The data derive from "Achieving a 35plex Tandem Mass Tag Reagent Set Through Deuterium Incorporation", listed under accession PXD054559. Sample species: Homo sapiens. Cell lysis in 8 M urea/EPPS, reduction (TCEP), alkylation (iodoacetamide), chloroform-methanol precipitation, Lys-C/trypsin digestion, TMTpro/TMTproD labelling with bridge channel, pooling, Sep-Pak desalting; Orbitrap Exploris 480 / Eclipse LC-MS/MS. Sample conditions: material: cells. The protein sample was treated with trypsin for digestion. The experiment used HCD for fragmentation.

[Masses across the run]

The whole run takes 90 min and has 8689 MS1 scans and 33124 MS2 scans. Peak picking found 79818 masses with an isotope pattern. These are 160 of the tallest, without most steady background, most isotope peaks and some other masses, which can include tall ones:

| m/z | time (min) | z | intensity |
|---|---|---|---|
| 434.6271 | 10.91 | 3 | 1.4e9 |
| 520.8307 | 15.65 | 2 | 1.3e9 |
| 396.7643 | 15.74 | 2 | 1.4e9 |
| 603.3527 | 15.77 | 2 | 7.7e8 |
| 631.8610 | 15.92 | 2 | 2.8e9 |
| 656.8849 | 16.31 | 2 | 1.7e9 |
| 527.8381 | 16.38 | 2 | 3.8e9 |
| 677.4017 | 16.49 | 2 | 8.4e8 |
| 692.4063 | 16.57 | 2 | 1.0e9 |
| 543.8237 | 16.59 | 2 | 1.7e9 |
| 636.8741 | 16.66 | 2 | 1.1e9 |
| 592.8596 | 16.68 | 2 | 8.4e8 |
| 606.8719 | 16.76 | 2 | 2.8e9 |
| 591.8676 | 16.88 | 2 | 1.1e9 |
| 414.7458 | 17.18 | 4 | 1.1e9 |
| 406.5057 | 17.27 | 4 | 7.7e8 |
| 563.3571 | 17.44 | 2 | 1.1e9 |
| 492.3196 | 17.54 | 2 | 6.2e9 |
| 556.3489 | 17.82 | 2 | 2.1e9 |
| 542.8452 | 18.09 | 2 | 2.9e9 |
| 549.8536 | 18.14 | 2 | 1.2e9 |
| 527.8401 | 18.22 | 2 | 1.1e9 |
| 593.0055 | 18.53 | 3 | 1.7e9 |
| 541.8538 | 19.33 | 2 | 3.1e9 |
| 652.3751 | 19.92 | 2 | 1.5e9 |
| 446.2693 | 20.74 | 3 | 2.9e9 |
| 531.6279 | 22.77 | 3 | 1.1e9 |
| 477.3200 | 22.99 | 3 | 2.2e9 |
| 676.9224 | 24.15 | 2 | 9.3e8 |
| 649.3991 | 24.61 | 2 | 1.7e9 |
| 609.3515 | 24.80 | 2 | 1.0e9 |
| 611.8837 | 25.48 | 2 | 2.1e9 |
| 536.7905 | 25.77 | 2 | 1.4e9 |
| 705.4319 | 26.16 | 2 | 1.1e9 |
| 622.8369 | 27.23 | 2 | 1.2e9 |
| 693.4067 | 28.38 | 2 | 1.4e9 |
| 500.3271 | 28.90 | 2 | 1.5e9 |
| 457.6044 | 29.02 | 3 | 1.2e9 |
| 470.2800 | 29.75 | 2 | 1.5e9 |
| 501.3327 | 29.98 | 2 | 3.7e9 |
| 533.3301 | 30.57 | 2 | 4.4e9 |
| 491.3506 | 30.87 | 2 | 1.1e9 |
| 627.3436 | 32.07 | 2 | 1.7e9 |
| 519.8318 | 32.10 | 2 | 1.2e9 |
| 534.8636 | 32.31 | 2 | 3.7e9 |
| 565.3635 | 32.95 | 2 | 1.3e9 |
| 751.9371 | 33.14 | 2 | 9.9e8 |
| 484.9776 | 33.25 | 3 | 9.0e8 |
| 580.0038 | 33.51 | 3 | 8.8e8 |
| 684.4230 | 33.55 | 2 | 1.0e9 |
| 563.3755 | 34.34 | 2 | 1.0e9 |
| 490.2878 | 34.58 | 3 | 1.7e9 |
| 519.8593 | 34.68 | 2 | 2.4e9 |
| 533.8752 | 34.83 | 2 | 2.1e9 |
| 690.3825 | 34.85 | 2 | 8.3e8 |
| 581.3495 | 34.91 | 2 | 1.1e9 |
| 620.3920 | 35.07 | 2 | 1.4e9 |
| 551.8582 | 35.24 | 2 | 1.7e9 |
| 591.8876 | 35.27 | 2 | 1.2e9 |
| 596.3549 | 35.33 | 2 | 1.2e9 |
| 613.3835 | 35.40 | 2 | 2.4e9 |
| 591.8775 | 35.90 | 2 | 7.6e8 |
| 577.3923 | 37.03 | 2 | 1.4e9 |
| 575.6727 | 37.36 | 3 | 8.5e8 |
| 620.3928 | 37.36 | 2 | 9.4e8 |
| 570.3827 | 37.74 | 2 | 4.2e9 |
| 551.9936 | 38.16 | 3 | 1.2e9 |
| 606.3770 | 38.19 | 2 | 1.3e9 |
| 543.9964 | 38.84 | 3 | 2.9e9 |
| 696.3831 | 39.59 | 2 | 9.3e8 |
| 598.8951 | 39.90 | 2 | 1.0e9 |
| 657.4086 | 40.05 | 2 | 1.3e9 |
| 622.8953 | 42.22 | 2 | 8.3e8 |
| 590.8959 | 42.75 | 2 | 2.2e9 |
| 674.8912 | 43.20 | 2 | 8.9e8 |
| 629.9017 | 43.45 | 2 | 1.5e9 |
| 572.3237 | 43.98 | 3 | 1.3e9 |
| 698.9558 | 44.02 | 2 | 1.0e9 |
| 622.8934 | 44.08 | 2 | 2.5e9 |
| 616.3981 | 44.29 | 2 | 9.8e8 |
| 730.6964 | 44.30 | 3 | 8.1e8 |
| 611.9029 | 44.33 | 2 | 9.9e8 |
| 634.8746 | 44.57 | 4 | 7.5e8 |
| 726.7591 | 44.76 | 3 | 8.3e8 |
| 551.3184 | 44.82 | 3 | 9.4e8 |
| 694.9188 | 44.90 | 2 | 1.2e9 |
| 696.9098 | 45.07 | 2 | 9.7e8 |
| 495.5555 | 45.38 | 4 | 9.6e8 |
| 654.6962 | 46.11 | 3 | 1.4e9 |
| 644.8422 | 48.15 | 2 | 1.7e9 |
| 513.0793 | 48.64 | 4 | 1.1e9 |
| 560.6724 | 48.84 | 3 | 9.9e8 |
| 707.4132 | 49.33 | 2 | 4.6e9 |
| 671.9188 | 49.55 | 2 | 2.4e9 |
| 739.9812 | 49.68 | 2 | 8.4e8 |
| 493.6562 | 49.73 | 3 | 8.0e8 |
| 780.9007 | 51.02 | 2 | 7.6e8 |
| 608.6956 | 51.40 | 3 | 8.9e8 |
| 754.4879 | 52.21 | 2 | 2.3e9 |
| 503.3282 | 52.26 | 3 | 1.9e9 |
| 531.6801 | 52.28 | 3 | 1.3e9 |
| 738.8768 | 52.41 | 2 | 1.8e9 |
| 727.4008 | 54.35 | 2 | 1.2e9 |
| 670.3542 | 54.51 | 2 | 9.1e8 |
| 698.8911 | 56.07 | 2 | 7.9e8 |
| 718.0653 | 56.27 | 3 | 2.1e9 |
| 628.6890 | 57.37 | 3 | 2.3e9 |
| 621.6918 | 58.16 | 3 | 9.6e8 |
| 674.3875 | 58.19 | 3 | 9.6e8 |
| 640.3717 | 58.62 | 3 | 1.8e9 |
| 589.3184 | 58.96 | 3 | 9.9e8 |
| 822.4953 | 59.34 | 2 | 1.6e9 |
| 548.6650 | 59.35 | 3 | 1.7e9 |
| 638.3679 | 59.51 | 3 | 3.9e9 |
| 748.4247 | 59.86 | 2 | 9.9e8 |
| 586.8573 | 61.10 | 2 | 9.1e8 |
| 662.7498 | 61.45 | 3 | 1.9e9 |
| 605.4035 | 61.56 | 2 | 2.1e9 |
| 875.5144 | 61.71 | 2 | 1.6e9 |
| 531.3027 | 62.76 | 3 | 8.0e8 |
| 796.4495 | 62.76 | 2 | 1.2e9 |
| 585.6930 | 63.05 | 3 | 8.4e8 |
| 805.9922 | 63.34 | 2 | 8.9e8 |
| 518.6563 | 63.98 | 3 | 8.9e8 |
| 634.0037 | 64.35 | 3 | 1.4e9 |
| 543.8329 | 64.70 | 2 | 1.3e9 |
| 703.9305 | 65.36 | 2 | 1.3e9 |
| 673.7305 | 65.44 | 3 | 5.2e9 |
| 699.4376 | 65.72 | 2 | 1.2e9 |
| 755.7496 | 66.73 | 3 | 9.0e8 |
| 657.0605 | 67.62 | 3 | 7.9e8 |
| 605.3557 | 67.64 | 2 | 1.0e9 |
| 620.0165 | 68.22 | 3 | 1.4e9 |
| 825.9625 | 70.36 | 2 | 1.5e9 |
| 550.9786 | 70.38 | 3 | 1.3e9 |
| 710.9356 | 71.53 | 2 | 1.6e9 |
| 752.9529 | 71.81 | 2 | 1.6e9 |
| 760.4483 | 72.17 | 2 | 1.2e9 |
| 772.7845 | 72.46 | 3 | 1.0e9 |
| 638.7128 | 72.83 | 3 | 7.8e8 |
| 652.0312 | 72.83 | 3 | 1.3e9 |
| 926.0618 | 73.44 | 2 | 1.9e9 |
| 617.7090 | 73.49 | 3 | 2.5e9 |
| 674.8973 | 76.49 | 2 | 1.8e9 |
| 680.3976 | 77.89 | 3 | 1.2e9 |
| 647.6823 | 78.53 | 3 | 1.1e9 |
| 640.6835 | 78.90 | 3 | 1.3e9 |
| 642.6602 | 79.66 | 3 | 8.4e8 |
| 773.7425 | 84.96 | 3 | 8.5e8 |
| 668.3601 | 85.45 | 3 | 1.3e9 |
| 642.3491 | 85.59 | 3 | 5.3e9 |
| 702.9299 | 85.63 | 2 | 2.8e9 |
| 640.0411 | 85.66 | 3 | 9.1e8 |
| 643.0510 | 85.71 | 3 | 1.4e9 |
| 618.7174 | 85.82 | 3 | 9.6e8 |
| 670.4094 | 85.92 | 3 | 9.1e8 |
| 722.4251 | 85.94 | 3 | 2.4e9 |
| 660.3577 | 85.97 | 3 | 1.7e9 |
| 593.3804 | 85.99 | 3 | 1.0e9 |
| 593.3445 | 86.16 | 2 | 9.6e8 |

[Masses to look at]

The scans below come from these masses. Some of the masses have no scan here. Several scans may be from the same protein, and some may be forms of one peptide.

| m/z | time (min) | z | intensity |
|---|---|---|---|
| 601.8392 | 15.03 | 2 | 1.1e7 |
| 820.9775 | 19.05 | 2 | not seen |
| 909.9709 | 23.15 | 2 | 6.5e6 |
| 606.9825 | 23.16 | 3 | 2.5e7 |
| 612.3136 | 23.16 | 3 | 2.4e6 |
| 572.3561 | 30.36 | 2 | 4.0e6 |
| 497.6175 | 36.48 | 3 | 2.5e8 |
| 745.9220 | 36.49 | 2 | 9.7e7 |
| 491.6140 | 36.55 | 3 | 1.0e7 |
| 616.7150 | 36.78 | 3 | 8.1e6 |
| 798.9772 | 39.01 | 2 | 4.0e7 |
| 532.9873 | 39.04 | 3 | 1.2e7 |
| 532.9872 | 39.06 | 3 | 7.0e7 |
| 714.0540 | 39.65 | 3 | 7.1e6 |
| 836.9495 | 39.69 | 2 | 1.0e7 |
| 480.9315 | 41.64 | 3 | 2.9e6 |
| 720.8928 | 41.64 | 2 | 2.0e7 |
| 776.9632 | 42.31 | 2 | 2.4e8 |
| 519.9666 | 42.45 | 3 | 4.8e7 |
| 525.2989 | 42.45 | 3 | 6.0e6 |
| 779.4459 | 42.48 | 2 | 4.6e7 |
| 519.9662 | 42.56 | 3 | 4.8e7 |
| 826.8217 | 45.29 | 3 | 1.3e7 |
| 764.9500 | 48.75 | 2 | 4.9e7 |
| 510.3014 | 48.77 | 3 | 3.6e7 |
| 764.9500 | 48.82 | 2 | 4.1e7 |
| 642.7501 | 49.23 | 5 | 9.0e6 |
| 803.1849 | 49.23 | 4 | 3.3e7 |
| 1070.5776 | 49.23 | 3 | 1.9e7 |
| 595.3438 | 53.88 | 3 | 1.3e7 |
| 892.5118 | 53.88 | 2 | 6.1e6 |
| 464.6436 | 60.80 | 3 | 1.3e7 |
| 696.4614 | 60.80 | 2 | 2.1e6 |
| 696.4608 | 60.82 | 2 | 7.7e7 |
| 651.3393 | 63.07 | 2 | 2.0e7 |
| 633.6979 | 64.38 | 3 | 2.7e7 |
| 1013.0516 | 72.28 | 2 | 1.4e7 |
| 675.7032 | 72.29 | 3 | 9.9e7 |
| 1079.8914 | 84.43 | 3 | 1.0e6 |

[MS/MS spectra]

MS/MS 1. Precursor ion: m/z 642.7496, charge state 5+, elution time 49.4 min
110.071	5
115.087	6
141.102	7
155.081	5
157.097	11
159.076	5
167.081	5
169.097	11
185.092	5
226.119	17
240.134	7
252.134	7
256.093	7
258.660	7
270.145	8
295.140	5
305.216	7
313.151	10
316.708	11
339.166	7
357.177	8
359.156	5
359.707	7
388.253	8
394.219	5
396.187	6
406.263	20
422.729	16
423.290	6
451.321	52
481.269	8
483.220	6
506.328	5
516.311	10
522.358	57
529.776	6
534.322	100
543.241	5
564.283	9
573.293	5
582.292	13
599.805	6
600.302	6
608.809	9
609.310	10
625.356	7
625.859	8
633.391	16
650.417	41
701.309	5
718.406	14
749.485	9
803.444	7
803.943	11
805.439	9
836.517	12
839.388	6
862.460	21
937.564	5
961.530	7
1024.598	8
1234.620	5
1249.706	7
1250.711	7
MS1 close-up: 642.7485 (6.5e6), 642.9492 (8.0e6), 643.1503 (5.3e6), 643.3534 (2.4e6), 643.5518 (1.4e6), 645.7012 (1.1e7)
Possible sequences:
  [+304.2071]-TQPSSGVDSAVGTLPATSPQSTSVQAK[+304.2071] [very high]
What each peak is: 141.102 = PA-CO internal; 157.097 = GV internal; 159.076 = SA internal; 167.081 = PS-H2O internal; 169.097 = PA internal; 185.092 = PS internal; 226.119 = QP internal; 252.134 = PAT-H2O internal; 270.145 = PAT internal; 295.140 = QPS-H2O internal; 305.216 = intact tag; 313.151 = QPS internal; 357.177 = PATS internal; 359.156 = SGVD internal; 406.263 = b1; 451.321 = y1; 506.328 = a2; 516.311 = b2-H2O; 522.358 = y2; 534.322 = b2; 543.241 = PSSGVD internal; 582.292 = PATSPQ internal; 600.302 = PQSTSV internal; 625.356 = y9²⁺; 625.859 = y9²⁺ M+1; 633.391 = y3-NH3; 650.417 = y3; 718.406 = b4; 749.485 = y4; 803.444 = y13²⁺; 803.943 = y13²⁺ M+1; 805.439 = b5; 836.517 = y5; 862.460 = b6; 937.564 = y6; 961.530 = b7; 1024.598 = y7; 1234.620 = b10; 1249.706 = y9; 1250.711 = y9 M+1

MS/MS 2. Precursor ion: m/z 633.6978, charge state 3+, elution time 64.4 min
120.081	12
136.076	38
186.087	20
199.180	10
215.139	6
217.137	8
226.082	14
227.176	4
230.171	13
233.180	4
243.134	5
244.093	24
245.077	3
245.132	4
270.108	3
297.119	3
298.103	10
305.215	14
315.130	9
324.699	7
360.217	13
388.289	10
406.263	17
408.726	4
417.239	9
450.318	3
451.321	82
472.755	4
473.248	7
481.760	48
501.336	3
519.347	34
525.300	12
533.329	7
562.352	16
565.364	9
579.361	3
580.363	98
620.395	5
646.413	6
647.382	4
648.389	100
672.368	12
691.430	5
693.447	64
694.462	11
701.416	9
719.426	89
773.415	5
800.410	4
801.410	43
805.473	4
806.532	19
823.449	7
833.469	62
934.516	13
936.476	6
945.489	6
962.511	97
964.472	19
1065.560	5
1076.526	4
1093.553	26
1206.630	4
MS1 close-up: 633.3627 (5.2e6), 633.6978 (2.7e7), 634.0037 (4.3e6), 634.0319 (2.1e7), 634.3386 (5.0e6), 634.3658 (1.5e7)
Possible sequences:
  [+304.2071]-TLEANEMLLEK[+304.2071] [very high]
What each peak is: 186.087 = AN internal; 199.180 = LL-CO internal; 215.139 = LE-CO internal; 217.137 = ML-CO internal; 226.082 = NE-H2O internal; 227.176 = LL internal; 243.134 = LE internal; 244.093 = NE internal; 245.132 = ML internal; 297.119 = EAN-H2O internal; 305.215 = intact tag; 315.130 = EAN internal; 406.263 = b1; 451.321 = y1; 501.336 = b2-H2O; 519.347 = b2; 525.300 = y6-NH3²⁺; 562.352 = y2-H2O; 580.363 = y2; 620.395 = a3; 648.389 = b3; 691.430 = a4; 693.447 = y3; 701.416 = b4-H2O; 719.426 = b4; 805.473 = a5; 806.532 = y4; 833.469 = b5; 934.516 = a6; 945.489 = b6-NH3; 962.511 = b6; 1065.560 = a7; 1076.526 = b7-NH3; 1093.553 = b7; 1206.630 = b8
Likely co-fragmented peptide: [+304.2071]-GYFEYIEENK[+304.2071]/3 at m/z 634.01, with 565.364 = y2; 672.368 = b3; 801.410 = b4; 823.449 = y4; 964.472 = b5

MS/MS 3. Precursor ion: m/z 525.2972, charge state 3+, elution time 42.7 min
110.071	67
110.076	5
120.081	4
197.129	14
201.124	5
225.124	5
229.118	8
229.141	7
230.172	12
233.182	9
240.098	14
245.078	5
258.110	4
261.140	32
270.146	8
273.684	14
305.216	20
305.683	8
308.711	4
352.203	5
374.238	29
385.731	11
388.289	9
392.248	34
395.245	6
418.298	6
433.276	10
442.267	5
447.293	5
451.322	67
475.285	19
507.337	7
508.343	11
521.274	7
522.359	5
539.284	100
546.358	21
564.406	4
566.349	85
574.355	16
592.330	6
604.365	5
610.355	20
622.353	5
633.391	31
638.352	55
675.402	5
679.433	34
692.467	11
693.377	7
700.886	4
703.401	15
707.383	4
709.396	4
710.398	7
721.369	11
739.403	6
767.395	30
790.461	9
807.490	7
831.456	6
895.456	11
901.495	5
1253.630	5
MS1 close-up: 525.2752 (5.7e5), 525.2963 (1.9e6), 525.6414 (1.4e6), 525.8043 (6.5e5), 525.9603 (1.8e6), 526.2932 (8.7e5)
Possible sequences:
  [+304.2071]-SM[+15.9949]VEQLDK[+304.2071] [very high]
What each peak is: 201.124 = VE-CO internal; 229.118 = VE internal; 240.098 = EQ-H2O internal; 258.110 = EQ internal; 305.216 = intact tag; 392.248 = b1; 395.245 = y4-H2O²⁺; 451.322 = y1; 475.285 = b2-CH4SO; 521.274 = b2-H2O; 539.284 = b2; 566.349 = y2; 574.355 = b3-CH4SO; 610.355 = a3; 638.352 = b3; 679.433 = y3; 703.401 = b4-CH4SO; 739.403 = a4; 767.395 = b4; 790.461 = y4-NH3; 807.490 = y4; 831.456 = b5-CH4SO; 895.456 = b5

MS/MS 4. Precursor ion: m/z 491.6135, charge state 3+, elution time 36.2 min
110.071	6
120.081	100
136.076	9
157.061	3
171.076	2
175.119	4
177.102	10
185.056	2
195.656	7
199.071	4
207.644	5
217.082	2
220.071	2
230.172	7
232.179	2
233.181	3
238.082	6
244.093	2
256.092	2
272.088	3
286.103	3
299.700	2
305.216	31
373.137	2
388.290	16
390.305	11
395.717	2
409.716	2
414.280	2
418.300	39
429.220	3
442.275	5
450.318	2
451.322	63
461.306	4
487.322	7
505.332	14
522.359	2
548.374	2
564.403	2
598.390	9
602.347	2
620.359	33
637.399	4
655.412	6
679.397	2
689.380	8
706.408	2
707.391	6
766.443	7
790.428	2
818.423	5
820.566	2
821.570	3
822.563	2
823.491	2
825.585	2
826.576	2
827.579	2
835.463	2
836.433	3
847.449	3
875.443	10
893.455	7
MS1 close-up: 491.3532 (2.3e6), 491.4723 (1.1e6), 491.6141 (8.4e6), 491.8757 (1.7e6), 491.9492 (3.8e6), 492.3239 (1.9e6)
Possible sequences:
  [+304.2071]-ISDSE[-18.0106]GFK[+304.2071] [high]
  [+304.2071]-ISDS[-18.0106]EGFK[+304.2071] [very low]
What each peak is, taking the likeliest candidate: 120.081 = immonium F; 171.076 = SE[-18.0106]-CO internal; 199.071 = SE[-18.0106] internal; 238.082 = SE[-18.0106]G-H2O internal; 256.092 = SE[-18.0106]G internal; 299.700 = y2²⁺; 305.216 = intact tag; 390.305 = a1; 418.300 = b1; 451.322 = y1; 487.322 = b2-H2O; 505.332 = b2; 598.390 = y2; 602.347 = b3-H2O; 620.359 = b3; 637.399 = y3-H2O; 655.412 = y3; 679.397 = a4; 689.380 = b4-H2O; 707.391 = b4; 766.443 = y4; 790.428 = a5; 818.423 = b5; 835.463 = y5-H2O; 847.449 = a6; 875.443 = b6

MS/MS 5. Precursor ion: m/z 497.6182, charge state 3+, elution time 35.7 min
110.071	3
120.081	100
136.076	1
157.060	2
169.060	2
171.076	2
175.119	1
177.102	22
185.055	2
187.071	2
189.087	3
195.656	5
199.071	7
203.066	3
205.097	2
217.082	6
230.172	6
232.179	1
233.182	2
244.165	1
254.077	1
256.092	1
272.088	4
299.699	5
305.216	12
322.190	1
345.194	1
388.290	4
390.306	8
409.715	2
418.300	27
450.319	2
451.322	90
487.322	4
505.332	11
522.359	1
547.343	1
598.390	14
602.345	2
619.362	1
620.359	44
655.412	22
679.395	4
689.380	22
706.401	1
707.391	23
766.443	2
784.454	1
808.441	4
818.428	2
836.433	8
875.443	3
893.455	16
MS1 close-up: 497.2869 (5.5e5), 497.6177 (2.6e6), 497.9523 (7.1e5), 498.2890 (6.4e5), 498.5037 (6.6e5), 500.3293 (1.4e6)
Relative to scan 4, this peptide measures about 18.01 Da heavier. Recurring here: that scan's b1, b2, b3, b4, y1, y2, y2²⁺ and y3. Shifted by that mass: that scan's b5 to 836.433, b6 to 893.455, y4 to 784.454.
Possible sequences:
  [+304.2071]-ISDSEGFK[+304.2071] [very high]
What each peak is: 120.081 = immonium F; 169.060 = EG-H2O internal; 177.102 = GF-CO internal; 185.055 = SD-H2O internal; 187.071 = EG internal; 189.087 = SE-CO internal; 199.071 = SE-H2O internal; 203.066 = SD internal; 205.097 = GF internal; 217.082 = SE internal; 299.699 = y2²⁺; 305.216 = intact tag; 390.306 = a1; 418.300 = b1; 451.322 = y1; 487.322 = b2-H2O; 505.332 = b2; 598.390 = y2; 602.345 = b3-H2O; 620.359 = b3; 655.412 = y3; 679.395 = a4; 689.380 = b4-H2O; 707.391 = b4; 766.443 = y4-H2O; 784.454 = y4; 808.441 = a5; 818.428 = b5-H2O; 836.433 = b5; 875.443 = b6-H2O; 893.455 = b6

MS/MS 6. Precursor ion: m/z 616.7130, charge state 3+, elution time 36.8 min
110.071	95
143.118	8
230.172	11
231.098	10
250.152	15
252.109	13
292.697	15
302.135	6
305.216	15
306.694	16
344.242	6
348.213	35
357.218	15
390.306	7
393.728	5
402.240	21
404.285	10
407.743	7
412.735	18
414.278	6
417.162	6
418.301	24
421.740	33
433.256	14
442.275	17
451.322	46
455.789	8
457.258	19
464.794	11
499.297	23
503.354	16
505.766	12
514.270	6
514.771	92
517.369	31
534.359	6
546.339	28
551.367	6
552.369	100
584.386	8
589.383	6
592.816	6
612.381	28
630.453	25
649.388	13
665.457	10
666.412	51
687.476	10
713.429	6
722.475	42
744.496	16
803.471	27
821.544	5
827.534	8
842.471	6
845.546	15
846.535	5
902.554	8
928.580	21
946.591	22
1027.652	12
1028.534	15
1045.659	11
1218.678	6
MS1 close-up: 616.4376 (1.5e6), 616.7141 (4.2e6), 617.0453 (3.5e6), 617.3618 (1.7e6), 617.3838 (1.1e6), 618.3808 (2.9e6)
Possible sequences:
  [+304.2071]-IVLGGTTVHNTK[+304.2071] [very high]
What each peak is: 110.071 = immonium H; 252.109 = HN internal; 305.216 = intact tag; 390.306 = a1; 393.728 = y4-NH3²⁺; 402.240 = y4²⁺; 418.301 = b1; 451.322 = y1; 517.369 = b2; 534.359 = y2-H2O; 552.369 = y2; 630.453 = b3; 649.388 = y3-NH3; 666.412 = y3; 687.476 = b4; 744.496 = b5; 803.471 = y4; 827.534 = b6-H2O; 845.546 = b6; 928.580 = b7-H2O; 946.591 = b7; 1027.652 = b8-H2O; 1045.659 = b8; 1218.678 = y9

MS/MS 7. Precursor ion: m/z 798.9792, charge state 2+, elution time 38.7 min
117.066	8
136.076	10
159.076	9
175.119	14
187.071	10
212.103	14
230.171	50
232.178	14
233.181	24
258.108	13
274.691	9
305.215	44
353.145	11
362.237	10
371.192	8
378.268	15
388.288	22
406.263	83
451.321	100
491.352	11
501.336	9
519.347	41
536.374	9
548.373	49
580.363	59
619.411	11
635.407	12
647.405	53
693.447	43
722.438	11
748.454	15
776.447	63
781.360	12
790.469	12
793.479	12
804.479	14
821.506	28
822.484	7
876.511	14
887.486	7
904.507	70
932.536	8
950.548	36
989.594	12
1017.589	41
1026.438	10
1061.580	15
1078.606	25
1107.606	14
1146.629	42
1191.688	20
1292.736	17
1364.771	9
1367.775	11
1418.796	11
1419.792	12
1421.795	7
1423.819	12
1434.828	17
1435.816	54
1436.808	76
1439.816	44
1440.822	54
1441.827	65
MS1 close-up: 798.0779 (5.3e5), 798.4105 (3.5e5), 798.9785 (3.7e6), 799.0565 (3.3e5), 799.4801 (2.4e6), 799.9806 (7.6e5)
Possible sequences:
  [+304.2071]-TLQEQLEK[+304.2071] [very high]
What each peak is: 258.108 = QE internal; 305.215 = intact tag; 371.192 = LQE internal; 378.268 = a1; 406.263 = b1; 451.321 = y1; 491.352 = a2; 501.336 = b2-H2O; 519.347 = b2; 580.363 = y2; 619.411 = a3; 647.405 = b3; 693.447 = y3; 748.454 = a4; 776.447 = b4; 790.469 = p-NH3²⁺; 804.479 = y4-NH3; 821.506 = y4; 876.511 = a5; 887.486 = b5-NH3; 904.507 = b5; 932.536 = y5-H2O; 950.548 = y5; 989.594 = a6; 1017.589 = b6; 1061.580 = y6-NH3; 1078.606 = y6; 1146.629 = b7; 1191.688 = y7

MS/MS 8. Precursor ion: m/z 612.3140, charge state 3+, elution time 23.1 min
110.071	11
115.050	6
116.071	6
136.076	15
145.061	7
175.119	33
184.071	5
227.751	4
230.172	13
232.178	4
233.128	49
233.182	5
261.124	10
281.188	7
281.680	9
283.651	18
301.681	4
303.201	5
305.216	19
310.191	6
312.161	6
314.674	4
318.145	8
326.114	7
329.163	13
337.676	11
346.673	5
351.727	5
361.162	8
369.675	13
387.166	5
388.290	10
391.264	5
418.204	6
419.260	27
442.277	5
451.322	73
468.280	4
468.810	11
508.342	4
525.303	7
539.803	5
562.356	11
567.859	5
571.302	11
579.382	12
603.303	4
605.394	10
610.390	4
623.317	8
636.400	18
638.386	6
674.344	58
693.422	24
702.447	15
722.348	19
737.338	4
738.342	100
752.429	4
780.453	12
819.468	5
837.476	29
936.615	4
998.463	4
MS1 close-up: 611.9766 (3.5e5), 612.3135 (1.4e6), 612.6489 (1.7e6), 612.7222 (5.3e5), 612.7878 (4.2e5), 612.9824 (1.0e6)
Possible sequences:
  [+304.2071]-NM[+15.9949]GDPYGSGGQK[+304.2071] [very high]
What each peak is: 115.050 = GG internal; 136.076 = immonium Y; 145.061 = GS internal; 233.128 = PY-CO internal; 261.124 = PY internal; 281.680 = y2-NH3²⁺; 305.216 = intact tag; 310.191 = y3-NH3²⁺; 318.145 = PYG internal; 391.264 = a1; 419.260 = b1; 451.322 = y1; 562.356 = y2-NH3; 579.382 = y2; 623.317 = b3; 636.400 = y3; 674.344 = b4-CH4SO; 693.422 = y4; 738.342 = b4; 780.453 = y5; 819.468 = y6-H2O; 837.476 = y6; 998.463 = b6

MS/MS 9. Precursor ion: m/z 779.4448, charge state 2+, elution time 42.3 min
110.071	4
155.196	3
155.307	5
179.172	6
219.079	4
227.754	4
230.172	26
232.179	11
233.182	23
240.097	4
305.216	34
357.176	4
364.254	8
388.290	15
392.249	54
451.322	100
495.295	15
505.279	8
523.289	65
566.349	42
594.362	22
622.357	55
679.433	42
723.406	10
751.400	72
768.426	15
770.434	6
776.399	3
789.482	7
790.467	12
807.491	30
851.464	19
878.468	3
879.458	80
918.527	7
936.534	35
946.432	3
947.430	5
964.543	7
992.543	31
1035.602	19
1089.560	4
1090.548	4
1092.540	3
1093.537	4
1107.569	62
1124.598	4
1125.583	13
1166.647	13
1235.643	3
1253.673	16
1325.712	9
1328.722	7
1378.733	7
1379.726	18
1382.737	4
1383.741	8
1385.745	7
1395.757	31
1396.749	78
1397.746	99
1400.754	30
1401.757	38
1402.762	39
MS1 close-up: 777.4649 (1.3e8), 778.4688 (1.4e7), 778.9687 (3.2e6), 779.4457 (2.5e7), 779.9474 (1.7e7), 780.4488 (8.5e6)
Relative to scan 3, the neutral mass is about 15.99 Da lighter. Recurring here: that scan's b1, y1, y2, y3 and y4. Shifted by that mass: scan 3's b2 to 523.289, b3 to 622.357, b4 to 751.400, b5 to 879.458.
Possible sequences:
  [+304.2071]-SMVEQLDK[+304.2071] [very high]
What each peak is: 305.216 = intact tag; 357.176 = VEQ internal; 364.254 = a1; 392.249 = b1; 451.322 = y1; 495.295 = a2; 505.279 = b2-H2O; 523.289 = b2; 566.349 = y2; 594.362 = a3; 622.357 = b3; 679.433 = y3; 723.406 = a4; 751.400 = b4; 770.434 = p-H2O²⁺; 789.482 = y4-H2O; 790.467 = y4-NH3; 807.491 = y4; 851.464 = a5; 879.458 = b5; 918.527 = y5-H2O; 936.534 = y5; 964.543 = a6; 992.543 = b6; 1035.602 = y6; 1089.560 = b7-H2O; 1090.548 = b7-NH3; 1107.569 = b7; 1166.647 = y7

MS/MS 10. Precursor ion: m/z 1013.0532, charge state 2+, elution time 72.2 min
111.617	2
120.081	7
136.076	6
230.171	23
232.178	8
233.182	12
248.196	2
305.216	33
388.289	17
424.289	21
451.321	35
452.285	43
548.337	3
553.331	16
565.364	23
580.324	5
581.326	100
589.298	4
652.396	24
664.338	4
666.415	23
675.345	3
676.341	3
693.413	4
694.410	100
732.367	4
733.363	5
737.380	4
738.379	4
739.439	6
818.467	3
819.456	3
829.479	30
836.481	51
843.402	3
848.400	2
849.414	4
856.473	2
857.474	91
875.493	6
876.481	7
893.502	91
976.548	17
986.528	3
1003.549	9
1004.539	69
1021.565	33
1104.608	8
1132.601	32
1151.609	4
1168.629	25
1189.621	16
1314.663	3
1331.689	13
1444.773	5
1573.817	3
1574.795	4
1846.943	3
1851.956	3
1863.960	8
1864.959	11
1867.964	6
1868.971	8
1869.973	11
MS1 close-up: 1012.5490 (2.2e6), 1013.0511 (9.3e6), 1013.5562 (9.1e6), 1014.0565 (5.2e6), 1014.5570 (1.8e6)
Possible sequences:
  [+304.2071]-FELYFQGPSSNK[+304.2071] [very high]
What each peak is: 120.081 = immonium F; 136.076 = immonium Y; 305.216 = intact tag; 424.289 = a1; 451.321 = y1; 452.285 = b1; 548.337 = y2-NH3; 553.331 = a2; 565.364 = y2; 581.326 = b2; 652.396 = y3; 666.415 = a3; 694.410 = b3; 818.467 = y5-H2O; 819.456 = y5-NH3; 829.479 = a4; 836.481 = y5; 857.474 = b4; 875.493 = y6-H2O; 876.481 = y6-NH3; 893.502 = y6; 976.548 = a5; 986.528 = b5-H2O; 1003.549 = y7-H2O; 1004.539 = b5; 1021.565 = y7; 1104.608 = a6; 1132.601 = b6; 1151.609 = y8-NH3; 1168.629 = y8; 1189.621 = b7; 1314.663 = y9-NH3; 1331.689 = y9; 1444.773 = y10; 1573.817 = y11; 1574.795 = b11

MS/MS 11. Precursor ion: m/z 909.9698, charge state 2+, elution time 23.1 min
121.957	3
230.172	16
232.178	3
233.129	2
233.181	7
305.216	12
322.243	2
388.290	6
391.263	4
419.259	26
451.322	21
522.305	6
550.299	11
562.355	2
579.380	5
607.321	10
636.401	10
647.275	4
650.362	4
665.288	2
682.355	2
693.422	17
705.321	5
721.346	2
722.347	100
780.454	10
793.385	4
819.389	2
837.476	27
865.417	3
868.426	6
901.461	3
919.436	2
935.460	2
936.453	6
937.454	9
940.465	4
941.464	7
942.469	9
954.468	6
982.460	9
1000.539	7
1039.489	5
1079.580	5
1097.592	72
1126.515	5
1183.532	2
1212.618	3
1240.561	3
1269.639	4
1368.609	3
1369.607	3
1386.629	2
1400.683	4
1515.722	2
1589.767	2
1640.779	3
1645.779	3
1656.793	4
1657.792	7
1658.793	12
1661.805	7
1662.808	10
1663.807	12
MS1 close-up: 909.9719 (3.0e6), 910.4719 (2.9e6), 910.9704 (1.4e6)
Compared with scan 8, the neutral mass is about 16.00 Da lighter. Shared peaks include that scan's b1, y1, y2, y3, y4, y5 and y6. Shifted by that mass: scan 8's b3 to 607.321, b4 to 722.347, b6 to 982.460.
Possible sequences:
  [+304.2071]-NMGDPYGSGGQK[+304.2071] [very high]
What each peak is: 305.216 = intact tag; 391.263 = a1; 419.259 = b1; 451.322 = y1; 522.305 = a2; 550.299 = b2; 562.355 = y2-NH3; 579.380 = y2; 607.321 = b3; 636.401 = y3; 693.422 = y4; 705.321 = b4-NH3; 722.347 = b4; 780.454 = y5; 837.476 = y6; 901.461 = p-NH3²⁺; 954.468 = a6; 982.460 = b6; 1000.539 = y7; 1039.489 = b7; 1079.580 = y8-H2O; 1097.592 = y8; 1126.515 = b8; 1183.532 = b9; 1212.618 = y9; 1240.561 = b10; 1269.639 = y10; 1368.609 = b11; 1369.607 = b11 M+1; 1400.683 = y11

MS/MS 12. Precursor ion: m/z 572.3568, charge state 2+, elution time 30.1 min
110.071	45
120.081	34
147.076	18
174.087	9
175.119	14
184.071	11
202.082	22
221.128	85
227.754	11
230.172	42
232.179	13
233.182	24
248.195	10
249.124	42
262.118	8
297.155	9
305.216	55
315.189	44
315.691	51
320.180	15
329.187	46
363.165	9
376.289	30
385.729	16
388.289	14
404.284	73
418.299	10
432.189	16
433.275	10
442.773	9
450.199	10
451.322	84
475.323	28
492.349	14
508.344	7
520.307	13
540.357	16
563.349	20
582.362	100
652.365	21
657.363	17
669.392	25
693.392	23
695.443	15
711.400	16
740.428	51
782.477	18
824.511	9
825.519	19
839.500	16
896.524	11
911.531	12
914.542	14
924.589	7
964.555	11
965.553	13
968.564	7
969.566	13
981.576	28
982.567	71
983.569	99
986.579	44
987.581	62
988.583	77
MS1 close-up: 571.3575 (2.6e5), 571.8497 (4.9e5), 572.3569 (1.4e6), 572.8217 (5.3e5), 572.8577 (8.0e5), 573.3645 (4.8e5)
Possible sequences: no peptide assigned

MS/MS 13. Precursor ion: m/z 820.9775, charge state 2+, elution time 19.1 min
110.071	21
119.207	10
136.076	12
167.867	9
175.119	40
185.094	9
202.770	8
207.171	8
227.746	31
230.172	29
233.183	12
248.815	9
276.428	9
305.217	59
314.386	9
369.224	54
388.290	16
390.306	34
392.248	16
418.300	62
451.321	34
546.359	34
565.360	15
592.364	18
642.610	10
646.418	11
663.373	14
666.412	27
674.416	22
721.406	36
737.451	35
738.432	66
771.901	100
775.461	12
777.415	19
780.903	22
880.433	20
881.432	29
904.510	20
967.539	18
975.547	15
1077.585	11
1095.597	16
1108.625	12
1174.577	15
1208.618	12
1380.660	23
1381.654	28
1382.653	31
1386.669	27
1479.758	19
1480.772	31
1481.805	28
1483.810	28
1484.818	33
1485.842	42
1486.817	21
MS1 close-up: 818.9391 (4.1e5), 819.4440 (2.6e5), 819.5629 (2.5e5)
Possible sequences:
  [+304.2071]-IQQTEATNK[+304.2071] [very high]
What each peak is: 305.217 = intact tag; 369.224 = y4²⁺; 390.306 = a1; 418.300 = b1; 451.321 = y1; 546.359 = b2; 565.360 = y2; 646.418 = a3; 666.412 = y3; 674.416 = b3; 737.451 = y4; 775.461 = b4; 904.510 = b5; 967.539 = y6; 975.547 = b6; 1077.585 = y7-H2O; 1095.597 = y7

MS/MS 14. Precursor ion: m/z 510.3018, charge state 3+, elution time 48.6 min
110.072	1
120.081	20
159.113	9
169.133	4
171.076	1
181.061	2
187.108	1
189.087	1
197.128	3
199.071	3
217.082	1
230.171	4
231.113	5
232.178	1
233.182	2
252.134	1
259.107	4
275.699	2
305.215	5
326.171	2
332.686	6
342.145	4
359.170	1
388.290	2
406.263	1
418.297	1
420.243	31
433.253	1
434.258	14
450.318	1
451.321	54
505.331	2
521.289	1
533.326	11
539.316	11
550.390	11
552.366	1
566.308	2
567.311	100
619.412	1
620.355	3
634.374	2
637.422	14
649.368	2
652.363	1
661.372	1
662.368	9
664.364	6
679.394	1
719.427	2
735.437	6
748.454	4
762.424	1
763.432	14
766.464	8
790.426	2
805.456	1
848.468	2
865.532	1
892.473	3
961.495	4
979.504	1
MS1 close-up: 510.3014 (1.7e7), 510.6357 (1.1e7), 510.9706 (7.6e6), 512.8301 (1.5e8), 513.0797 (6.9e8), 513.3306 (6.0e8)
Possible sequences:
  [+304.2071]-DFPVESVK[+304.2071] [very high]
What each peak is: 120.081 = immonium F; 159.113 = SV-CO internal; 169.133 = PV-CO internal; 187.108 = SV internal; 189.087 = ES-CO internal; 197.128 = PV internal; 199.071 = ES-H2O internal; 217.082 = ES internal; 275.699 = y2²⁺; 305.215 = intact tag; 326.171 = PVE internal; 420.243 = b1; 451.321 = y1; 539.316 = a2; 550.390 = y2; 567.311 = b2; 619.412 = y3-H2O; 637.422 = y3; 664.364 = b3; 735.437 = a4; 748.454 = y4-H2O; 763.432 = b4; 766.464 = y4; 865.532 = y5; 892.473 = b5; 961.495 = b6-H2O; 979.504 = b6

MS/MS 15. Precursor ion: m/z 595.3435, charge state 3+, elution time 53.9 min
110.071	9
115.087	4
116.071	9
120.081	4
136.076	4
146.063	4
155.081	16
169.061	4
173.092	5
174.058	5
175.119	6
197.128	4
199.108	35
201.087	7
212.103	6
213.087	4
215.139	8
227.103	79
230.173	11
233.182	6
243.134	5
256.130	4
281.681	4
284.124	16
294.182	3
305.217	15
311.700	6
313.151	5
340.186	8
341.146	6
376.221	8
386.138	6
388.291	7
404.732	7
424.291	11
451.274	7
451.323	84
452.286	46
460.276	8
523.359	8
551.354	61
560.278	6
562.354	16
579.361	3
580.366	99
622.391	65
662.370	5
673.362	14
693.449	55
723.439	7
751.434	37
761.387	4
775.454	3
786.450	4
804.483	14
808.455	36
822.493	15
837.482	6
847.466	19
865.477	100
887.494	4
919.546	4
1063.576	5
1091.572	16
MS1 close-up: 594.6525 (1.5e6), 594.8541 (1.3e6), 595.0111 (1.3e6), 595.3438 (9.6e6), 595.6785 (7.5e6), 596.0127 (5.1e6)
Possible sequences:
  [+304.2071]-FVAEGGPELEK[+304.2071] [very high]
What each peak is: 120.081 = immonium F; 155.081 = GP internal; 173.092 = AE-CO internal; 199.108 = PE-CO internal; 201.087 = AE internal; 212.103 = GGP internal; 215.139 = EL-CO internal; 227.103 = PE internal; 243.134 = EL internal; 281.681 = y2-H2O²⁺; 284.124 = GPE internal; 305.217 = intact tag; 340.186 = PEL internal; 341.146 = EGGP internal; 424.291 = a1; 451.274 = y5-H2O²⁺; 451.323 = y1; 452.286 = b1; 460.276 = y5²⁺; 523.359 = a2; 551.354 = b2; 562.354 = y2-H2O; 580.366 = y2; 622.391 = b3; 693.449 = y3; 723.439 = a4; 751.434 = b4; 804.483 = y4-H2O; 808.455 = b5; 822.493 = y4; 837.482 = a6; 847.466 = b6-H2O; 865.477 = b6; 919.546 = y5; 1063.576 = a8; 1091.572 = b8

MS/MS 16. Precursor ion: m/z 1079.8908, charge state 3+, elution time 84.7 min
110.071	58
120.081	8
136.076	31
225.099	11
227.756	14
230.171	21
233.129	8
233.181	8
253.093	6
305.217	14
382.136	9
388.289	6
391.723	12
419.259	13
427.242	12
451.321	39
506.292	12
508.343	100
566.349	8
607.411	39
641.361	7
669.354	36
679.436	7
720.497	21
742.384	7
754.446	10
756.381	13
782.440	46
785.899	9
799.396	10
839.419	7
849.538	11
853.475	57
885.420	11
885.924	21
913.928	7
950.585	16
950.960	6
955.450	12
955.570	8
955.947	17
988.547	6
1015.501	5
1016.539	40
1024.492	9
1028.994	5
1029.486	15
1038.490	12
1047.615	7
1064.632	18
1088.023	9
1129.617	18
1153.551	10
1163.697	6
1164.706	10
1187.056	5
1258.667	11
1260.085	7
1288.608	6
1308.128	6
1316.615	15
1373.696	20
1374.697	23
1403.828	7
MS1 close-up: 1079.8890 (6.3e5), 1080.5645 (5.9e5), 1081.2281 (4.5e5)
Possible sequences:
  [+304.2071]-NSYIAYIEDHSGN[+0.9840]GTFVNTELVGK[+304.2071] [high]
What each peak is: 110.071 = immonium H; 120.081 = immonium F; 136.076 = immonium Y; 225.099 = HS internal; 253.093 = DH internal; 305.217 = intact tag; 382.136 = EDH internal; 419.259 = b1; 451.321 = y1; 506.292 = b2; 508.343 = y2; 607.411 = y3; 641.361 = a3; 669.354 = b3; 720.497 = y4; 754.446 = a4; 782.440 = b4; 799.396 = b11²⁺; 849.538 = y5; 853.475 = b5; 885.420 = b13²⁺; 885.924 = b13²⁺ M+1; 913.928 = b14²⁺; 950.585 = y6; 955.450 = b15-H2O²⁺; 955.947 = b15-NH3²⁺; 988.547 = a6; 1016.539 = b6; 1028.994 = b16-H2O²⁺; 1064.632 = y7; 1129.617 = b7; 1163.697 = y8; 1258.667 = b8; 1373.696 = b9; 1374.697 = b9 M+1

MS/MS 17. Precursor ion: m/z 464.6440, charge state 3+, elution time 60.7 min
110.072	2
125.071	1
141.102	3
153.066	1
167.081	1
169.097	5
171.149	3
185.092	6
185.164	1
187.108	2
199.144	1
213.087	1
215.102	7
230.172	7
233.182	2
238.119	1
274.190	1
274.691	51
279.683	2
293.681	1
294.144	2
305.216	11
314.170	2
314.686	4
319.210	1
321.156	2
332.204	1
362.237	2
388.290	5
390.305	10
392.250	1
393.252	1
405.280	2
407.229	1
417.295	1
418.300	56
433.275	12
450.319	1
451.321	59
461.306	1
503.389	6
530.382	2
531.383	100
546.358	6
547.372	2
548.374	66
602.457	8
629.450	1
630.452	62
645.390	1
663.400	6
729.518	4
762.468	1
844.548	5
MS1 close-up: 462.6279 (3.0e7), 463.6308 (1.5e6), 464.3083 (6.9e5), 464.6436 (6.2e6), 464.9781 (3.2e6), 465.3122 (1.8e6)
Possible sequences:
  [+304.2071]-LLVVDPK[+304.2071] [very high]
What each peak is: 171.149 = VV-CO internal; 185.092 = DP-CO internal; 187.108 = VD-CO internal; 199.144 = VV internal; 213.087 = DP internal; 215.102 = VD internal; 274.691 = y2²⁺; 305.216 = intact tag; 314.170 = VVD internal; 332.204 = y3²⁺; 390.305 = a1; 418.300 = b1; 451.321 = y1; 503.389 = a2; 531.383 = b2; 548.374 = y2; 602.457 = a3; 630.452 = b3; 645.390 = y3-H2O; 663.400 = y3; 729.518 = b4; 762.468 = y4; 844.548 = b5

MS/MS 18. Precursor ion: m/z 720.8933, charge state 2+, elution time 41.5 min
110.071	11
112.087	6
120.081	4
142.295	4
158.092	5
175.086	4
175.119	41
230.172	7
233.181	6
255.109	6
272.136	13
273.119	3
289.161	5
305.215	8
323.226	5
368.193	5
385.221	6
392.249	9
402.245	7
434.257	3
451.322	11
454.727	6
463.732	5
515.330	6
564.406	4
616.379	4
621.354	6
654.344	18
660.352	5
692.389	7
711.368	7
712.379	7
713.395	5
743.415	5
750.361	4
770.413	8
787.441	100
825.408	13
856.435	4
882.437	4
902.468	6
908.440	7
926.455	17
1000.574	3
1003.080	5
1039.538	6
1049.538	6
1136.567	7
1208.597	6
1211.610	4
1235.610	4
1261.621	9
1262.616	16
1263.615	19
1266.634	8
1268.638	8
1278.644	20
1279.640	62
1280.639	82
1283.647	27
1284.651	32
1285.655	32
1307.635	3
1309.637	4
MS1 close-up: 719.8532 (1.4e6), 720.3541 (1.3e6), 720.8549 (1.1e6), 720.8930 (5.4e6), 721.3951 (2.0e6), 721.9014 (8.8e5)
Possible sequences:
  [+304.2071]-SFDGNTLLNR [very high]
What each peak is: 112.087 = immonium R-NH3; 120.081 = immonium F; 158.092 = y1-NH3; 175.119 = y1; 255.109 = GNT-H2O internal; 272.136 = y2-NH3; 273.119 = GNT internal; 289.161 = y2; 305.215 = intact tag; 385.221 = y3-NH3; 392.249 = b1; 402.245 = y3; 515.330 = y4; 616.379 = y5; 654.344 = b3; 711.368 = b4; 712.379 = p-NH3²⁺; 713.395 = y6-NH3; 770.413 = y7-NH3; 787.441 = y7; 825.408 = b5; 902.468 = y8; 908.440 = b6-H2O; 926.455 = b6; 1039.538 = b7; 1049.538 = y9

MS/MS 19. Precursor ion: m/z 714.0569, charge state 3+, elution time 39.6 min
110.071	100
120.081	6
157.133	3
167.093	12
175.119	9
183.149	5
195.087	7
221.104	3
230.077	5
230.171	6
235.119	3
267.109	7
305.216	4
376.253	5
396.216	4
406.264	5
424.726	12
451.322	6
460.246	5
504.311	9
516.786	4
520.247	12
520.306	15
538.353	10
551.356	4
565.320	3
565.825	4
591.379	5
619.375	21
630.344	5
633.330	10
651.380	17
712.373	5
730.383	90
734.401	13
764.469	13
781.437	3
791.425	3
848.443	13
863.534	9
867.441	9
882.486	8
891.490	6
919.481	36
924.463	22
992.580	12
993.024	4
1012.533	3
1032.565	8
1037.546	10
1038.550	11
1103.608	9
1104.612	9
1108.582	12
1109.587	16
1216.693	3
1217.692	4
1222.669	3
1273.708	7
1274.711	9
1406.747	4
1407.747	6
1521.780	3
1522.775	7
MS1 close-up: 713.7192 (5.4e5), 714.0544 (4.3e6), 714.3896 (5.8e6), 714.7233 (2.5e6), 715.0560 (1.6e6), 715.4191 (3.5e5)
Possible sequences:
  [+304.2071]-AQFLVEHETQDSK[+304.2071] [very high]
What each peak is: 110.071 = immonium H; 120.081 = immonium F; 305.216 = intact tag; 376.253 = b1; 451.322 = y1; 504.311 = b2; 538.353 = y2; 565.320 = b7²⁺; 565.825 = b7²⁺ M+1; 651.380 = b3; 764.469 = b4; 781.437 = y4; 863.534 = b5; 882.486 = y5; 992.580 = b6

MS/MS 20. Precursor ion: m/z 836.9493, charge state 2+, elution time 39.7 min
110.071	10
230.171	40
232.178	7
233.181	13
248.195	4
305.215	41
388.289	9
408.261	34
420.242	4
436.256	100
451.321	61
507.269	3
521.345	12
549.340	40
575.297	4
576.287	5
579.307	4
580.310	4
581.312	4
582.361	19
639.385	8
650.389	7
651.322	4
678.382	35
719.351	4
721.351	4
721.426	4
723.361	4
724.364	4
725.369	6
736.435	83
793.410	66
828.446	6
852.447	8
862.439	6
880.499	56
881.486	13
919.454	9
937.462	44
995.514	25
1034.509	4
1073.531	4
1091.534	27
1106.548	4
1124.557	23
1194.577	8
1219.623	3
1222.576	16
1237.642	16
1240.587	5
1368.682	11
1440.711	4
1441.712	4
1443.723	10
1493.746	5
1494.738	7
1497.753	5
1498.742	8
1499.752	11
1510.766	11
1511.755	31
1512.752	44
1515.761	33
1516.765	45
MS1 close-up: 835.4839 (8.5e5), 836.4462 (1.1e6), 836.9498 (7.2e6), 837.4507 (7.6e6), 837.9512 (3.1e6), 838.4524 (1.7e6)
Possible sequences:
  [+304.2071]-MIEDSGPGMK[+304.2071] [very high]
What each peak is: 305.215 = intact tag; 408.261 = a1; 436.256 = b1; 451.321 = y1; 521.345 = a2; 549.340 = b2; 582.361 = y2; 639.385 = y3; 650.389 = a3; 678.382 = b3; 736.435 = y4; 793.410 = b4; 919.454 = b6-H2O; 937.462 = b6; 995.514 = y7; 1034.509 = b7; 1073.531 = b8-H2O; 1091.534 = b8; 1106.548 = y8-H2O; 1124.557 = y8; 1194.577 = a9; 1219.623 = y9-H2O; 1222.576 = b9; 1237.642 = y9

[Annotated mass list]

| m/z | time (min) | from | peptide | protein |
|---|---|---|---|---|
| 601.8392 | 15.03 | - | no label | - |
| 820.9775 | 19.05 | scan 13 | [+304.2071]-IQQTEATNK[+304.2071] | PDE4DIP |
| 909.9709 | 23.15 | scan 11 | [+304.2071]-NMGDPYGSGGQK[+304.2071] | SFPQ |
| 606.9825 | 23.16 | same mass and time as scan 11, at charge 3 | [+304.2071]-NMGDPYGSGGQK[+304.2071] | SFPQ |
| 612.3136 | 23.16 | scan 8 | [+304.2071]-NM[+15.9949]GDPYGSGGQK[+304.2071] | SFPQ |
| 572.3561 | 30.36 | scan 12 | no label | - |
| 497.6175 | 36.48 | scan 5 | [+304.2071]-ISDSEGFK[+304.2071] | SFPQ |
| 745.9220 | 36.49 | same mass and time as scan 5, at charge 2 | [+304.2071]-ISDSEGFK[+304.2071] | SFPQ |
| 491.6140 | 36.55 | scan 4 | [+304.2071]-ISDSE[-18.0106]GFK[+304.2071] (site uncertain) | SFPQ |
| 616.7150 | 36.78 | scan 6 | [+304.2071]-IVLGGTTVHNTK[+304.2071] | VPS45 |
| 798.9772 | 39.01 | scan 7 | [+304.2071]-TLQEQLEK[+304.2071] | PNN |
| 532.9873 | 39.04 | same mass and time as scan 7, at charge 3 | [+304.2071]-TLQEQLEK[+304.2071] | PNN |
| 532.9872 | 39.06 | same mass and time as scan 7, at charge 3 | [+304.2071]-TLQEQLEK[+304.2071] | PNN |
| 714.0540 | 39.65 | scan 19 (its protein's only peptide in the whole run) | [+304.2071]-AQFLVEHETQDSK[+304.2071] | PTPDC1 (rests on one peptide) |
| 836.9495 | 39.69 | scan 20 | [+304.2071]-MIEDSGPGMK[+304.2071] | VPS45 |
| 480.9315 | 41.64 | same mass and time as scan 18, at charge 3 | [+304.2071]-SFDGNTLLNR | PTPN12 |
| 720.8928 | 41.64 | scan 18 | [+304.2071]-SFDGNTLLNR | PTPN12 |
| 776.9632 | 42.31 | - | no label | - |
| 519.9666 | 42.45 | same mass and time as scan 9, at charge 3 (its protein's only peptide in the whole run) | [+304.2071]-SMVEQLDK[+304.2071] | BCCIP (rests on one peptide) |
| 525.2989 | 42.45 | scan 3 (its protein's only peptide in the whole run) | [+304.2071]-SM[+15.9949]VEQLDK[+304.2071] | BCCIP (rests on one peptide) |
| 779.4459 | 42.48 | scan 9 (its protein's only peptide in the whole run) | [+304.2071]-SMVEQLDK[+304.2071] | BCCIP (rests on one peptide) |
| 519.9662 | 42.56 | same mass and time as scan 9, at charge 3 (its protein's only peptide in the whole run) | [+304.2071]-SMVEQLDK[+304.2071] | BCCIP (rests on one peptide) |
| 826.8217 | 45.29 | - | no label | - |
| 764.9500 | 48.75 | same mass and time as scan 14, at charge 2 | [+304.2071]-DFPVESVK[+304.2071] | PNN |
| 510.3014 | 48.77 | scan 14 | [+304.2071]-DFPVESVK[+304.2071] | PNN |
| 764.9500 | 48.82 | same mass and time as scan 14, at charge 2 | [+304.2071]-DFPVESVK[+304.2071] | PNN |
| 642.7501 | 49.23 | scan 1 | [+304.2071]-TQPSSGVDSAVGTLPATSPQSTSVQAK[+304.2071] | TCOF1 |
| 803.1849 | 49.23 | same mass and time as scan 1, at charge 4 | [+304.2071]-TQPSSGVDSAVGTLPATSPQSTSVQAK[+304.2071] | TCOF1 |
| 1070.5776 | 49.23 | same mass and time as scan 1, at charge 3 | [+304.2071]-TQPSSGVDSAVGTLPATSPQSTSVQAK[+304.2071] | TCOF1 |
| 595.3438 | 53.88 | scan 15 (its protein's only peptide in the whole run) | [+304.2071]-FVAEGGPELEK[+304.2071] | SUGP1 (rests on one peptide) |
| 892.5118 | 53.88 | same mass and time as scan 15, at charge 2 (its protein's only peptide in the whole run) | [+304.2071]-FVAEGGPELEK[+304.2071] | SUGP1 (rests on one peptide) |
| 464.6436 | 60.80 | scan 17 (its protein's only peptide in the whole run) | [+304.2071]-LLVVDPK[+304.2071] | CHEK2 (or a close relative) (rests on one peptide) |
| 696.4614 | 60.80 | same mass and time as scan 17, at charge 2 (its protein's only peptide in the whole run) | [+304.2071]-LLVVDPK[+304.2071] | CHEK2 (or a close relative) (rests on one peptide) |
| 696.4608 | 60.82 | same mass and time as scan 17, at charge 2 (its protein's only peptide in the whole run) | [+304.2071]-LLVVDPK[+304.2071] | CHEK2 (or a close relative) (rests on one peptide) |
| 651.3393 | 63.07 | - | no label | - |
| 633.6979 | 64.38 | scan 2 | [+304.2071]-TLEANEMLLEK[+304.2071] | PDE4DIP |
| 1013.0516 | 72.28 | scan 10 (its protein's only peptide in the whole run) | [+304.2071]-FELYFQGPSSNK[+304.2071] | MCM7 (rests on one peptide) |
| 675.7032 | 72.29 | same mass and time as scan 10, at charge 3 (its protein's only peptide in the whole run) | [+304.2071]-FELYFQGPSSNK[+304.2071] | MCM7 (rests on one peptide) |
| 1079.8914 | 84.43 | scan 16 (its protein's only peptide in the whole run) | [+304.2071]-NSYIAYIEDHSGN[+0.9840]GTFVNTELVGK[+304.2071] | CHEK2 (rests on one peptide) |

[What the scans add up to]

- Scans 2 and 13: 2 peptides of Myomegalin (PDE4DIP, Q5VU43). These scans cover residues 248-256 and 466-476 of its 2346 residues.
- Scans 4, 5, 8 and 11: 2 peptides of Splicing factor, proline- and glutamine-rich (SFPQ, P23246). These scans cover residues 272-279 and 619-630 of its 707 residues.
- Scans 6 and 20: 2 peptides of Vacuolar protein sorting-associated protein 45 (VPS45, Q9NRW7). These scans cover residues 14-23 and 530-541 of its 570 residues.
- Scans 7 and 14: 2 peptides of Pinin (PNN, Q9H307). These scans cover residues 7-14 and 529-536 of its 717 residues.
- Scans 16 and 17: 2 peptides of Serine/threonine-protein kinase Chk2 (CHEK2, O96017). These scans cover residues 154-177 and 466-472 of its 543 residues. 1 of the peptides could also come from a close relative.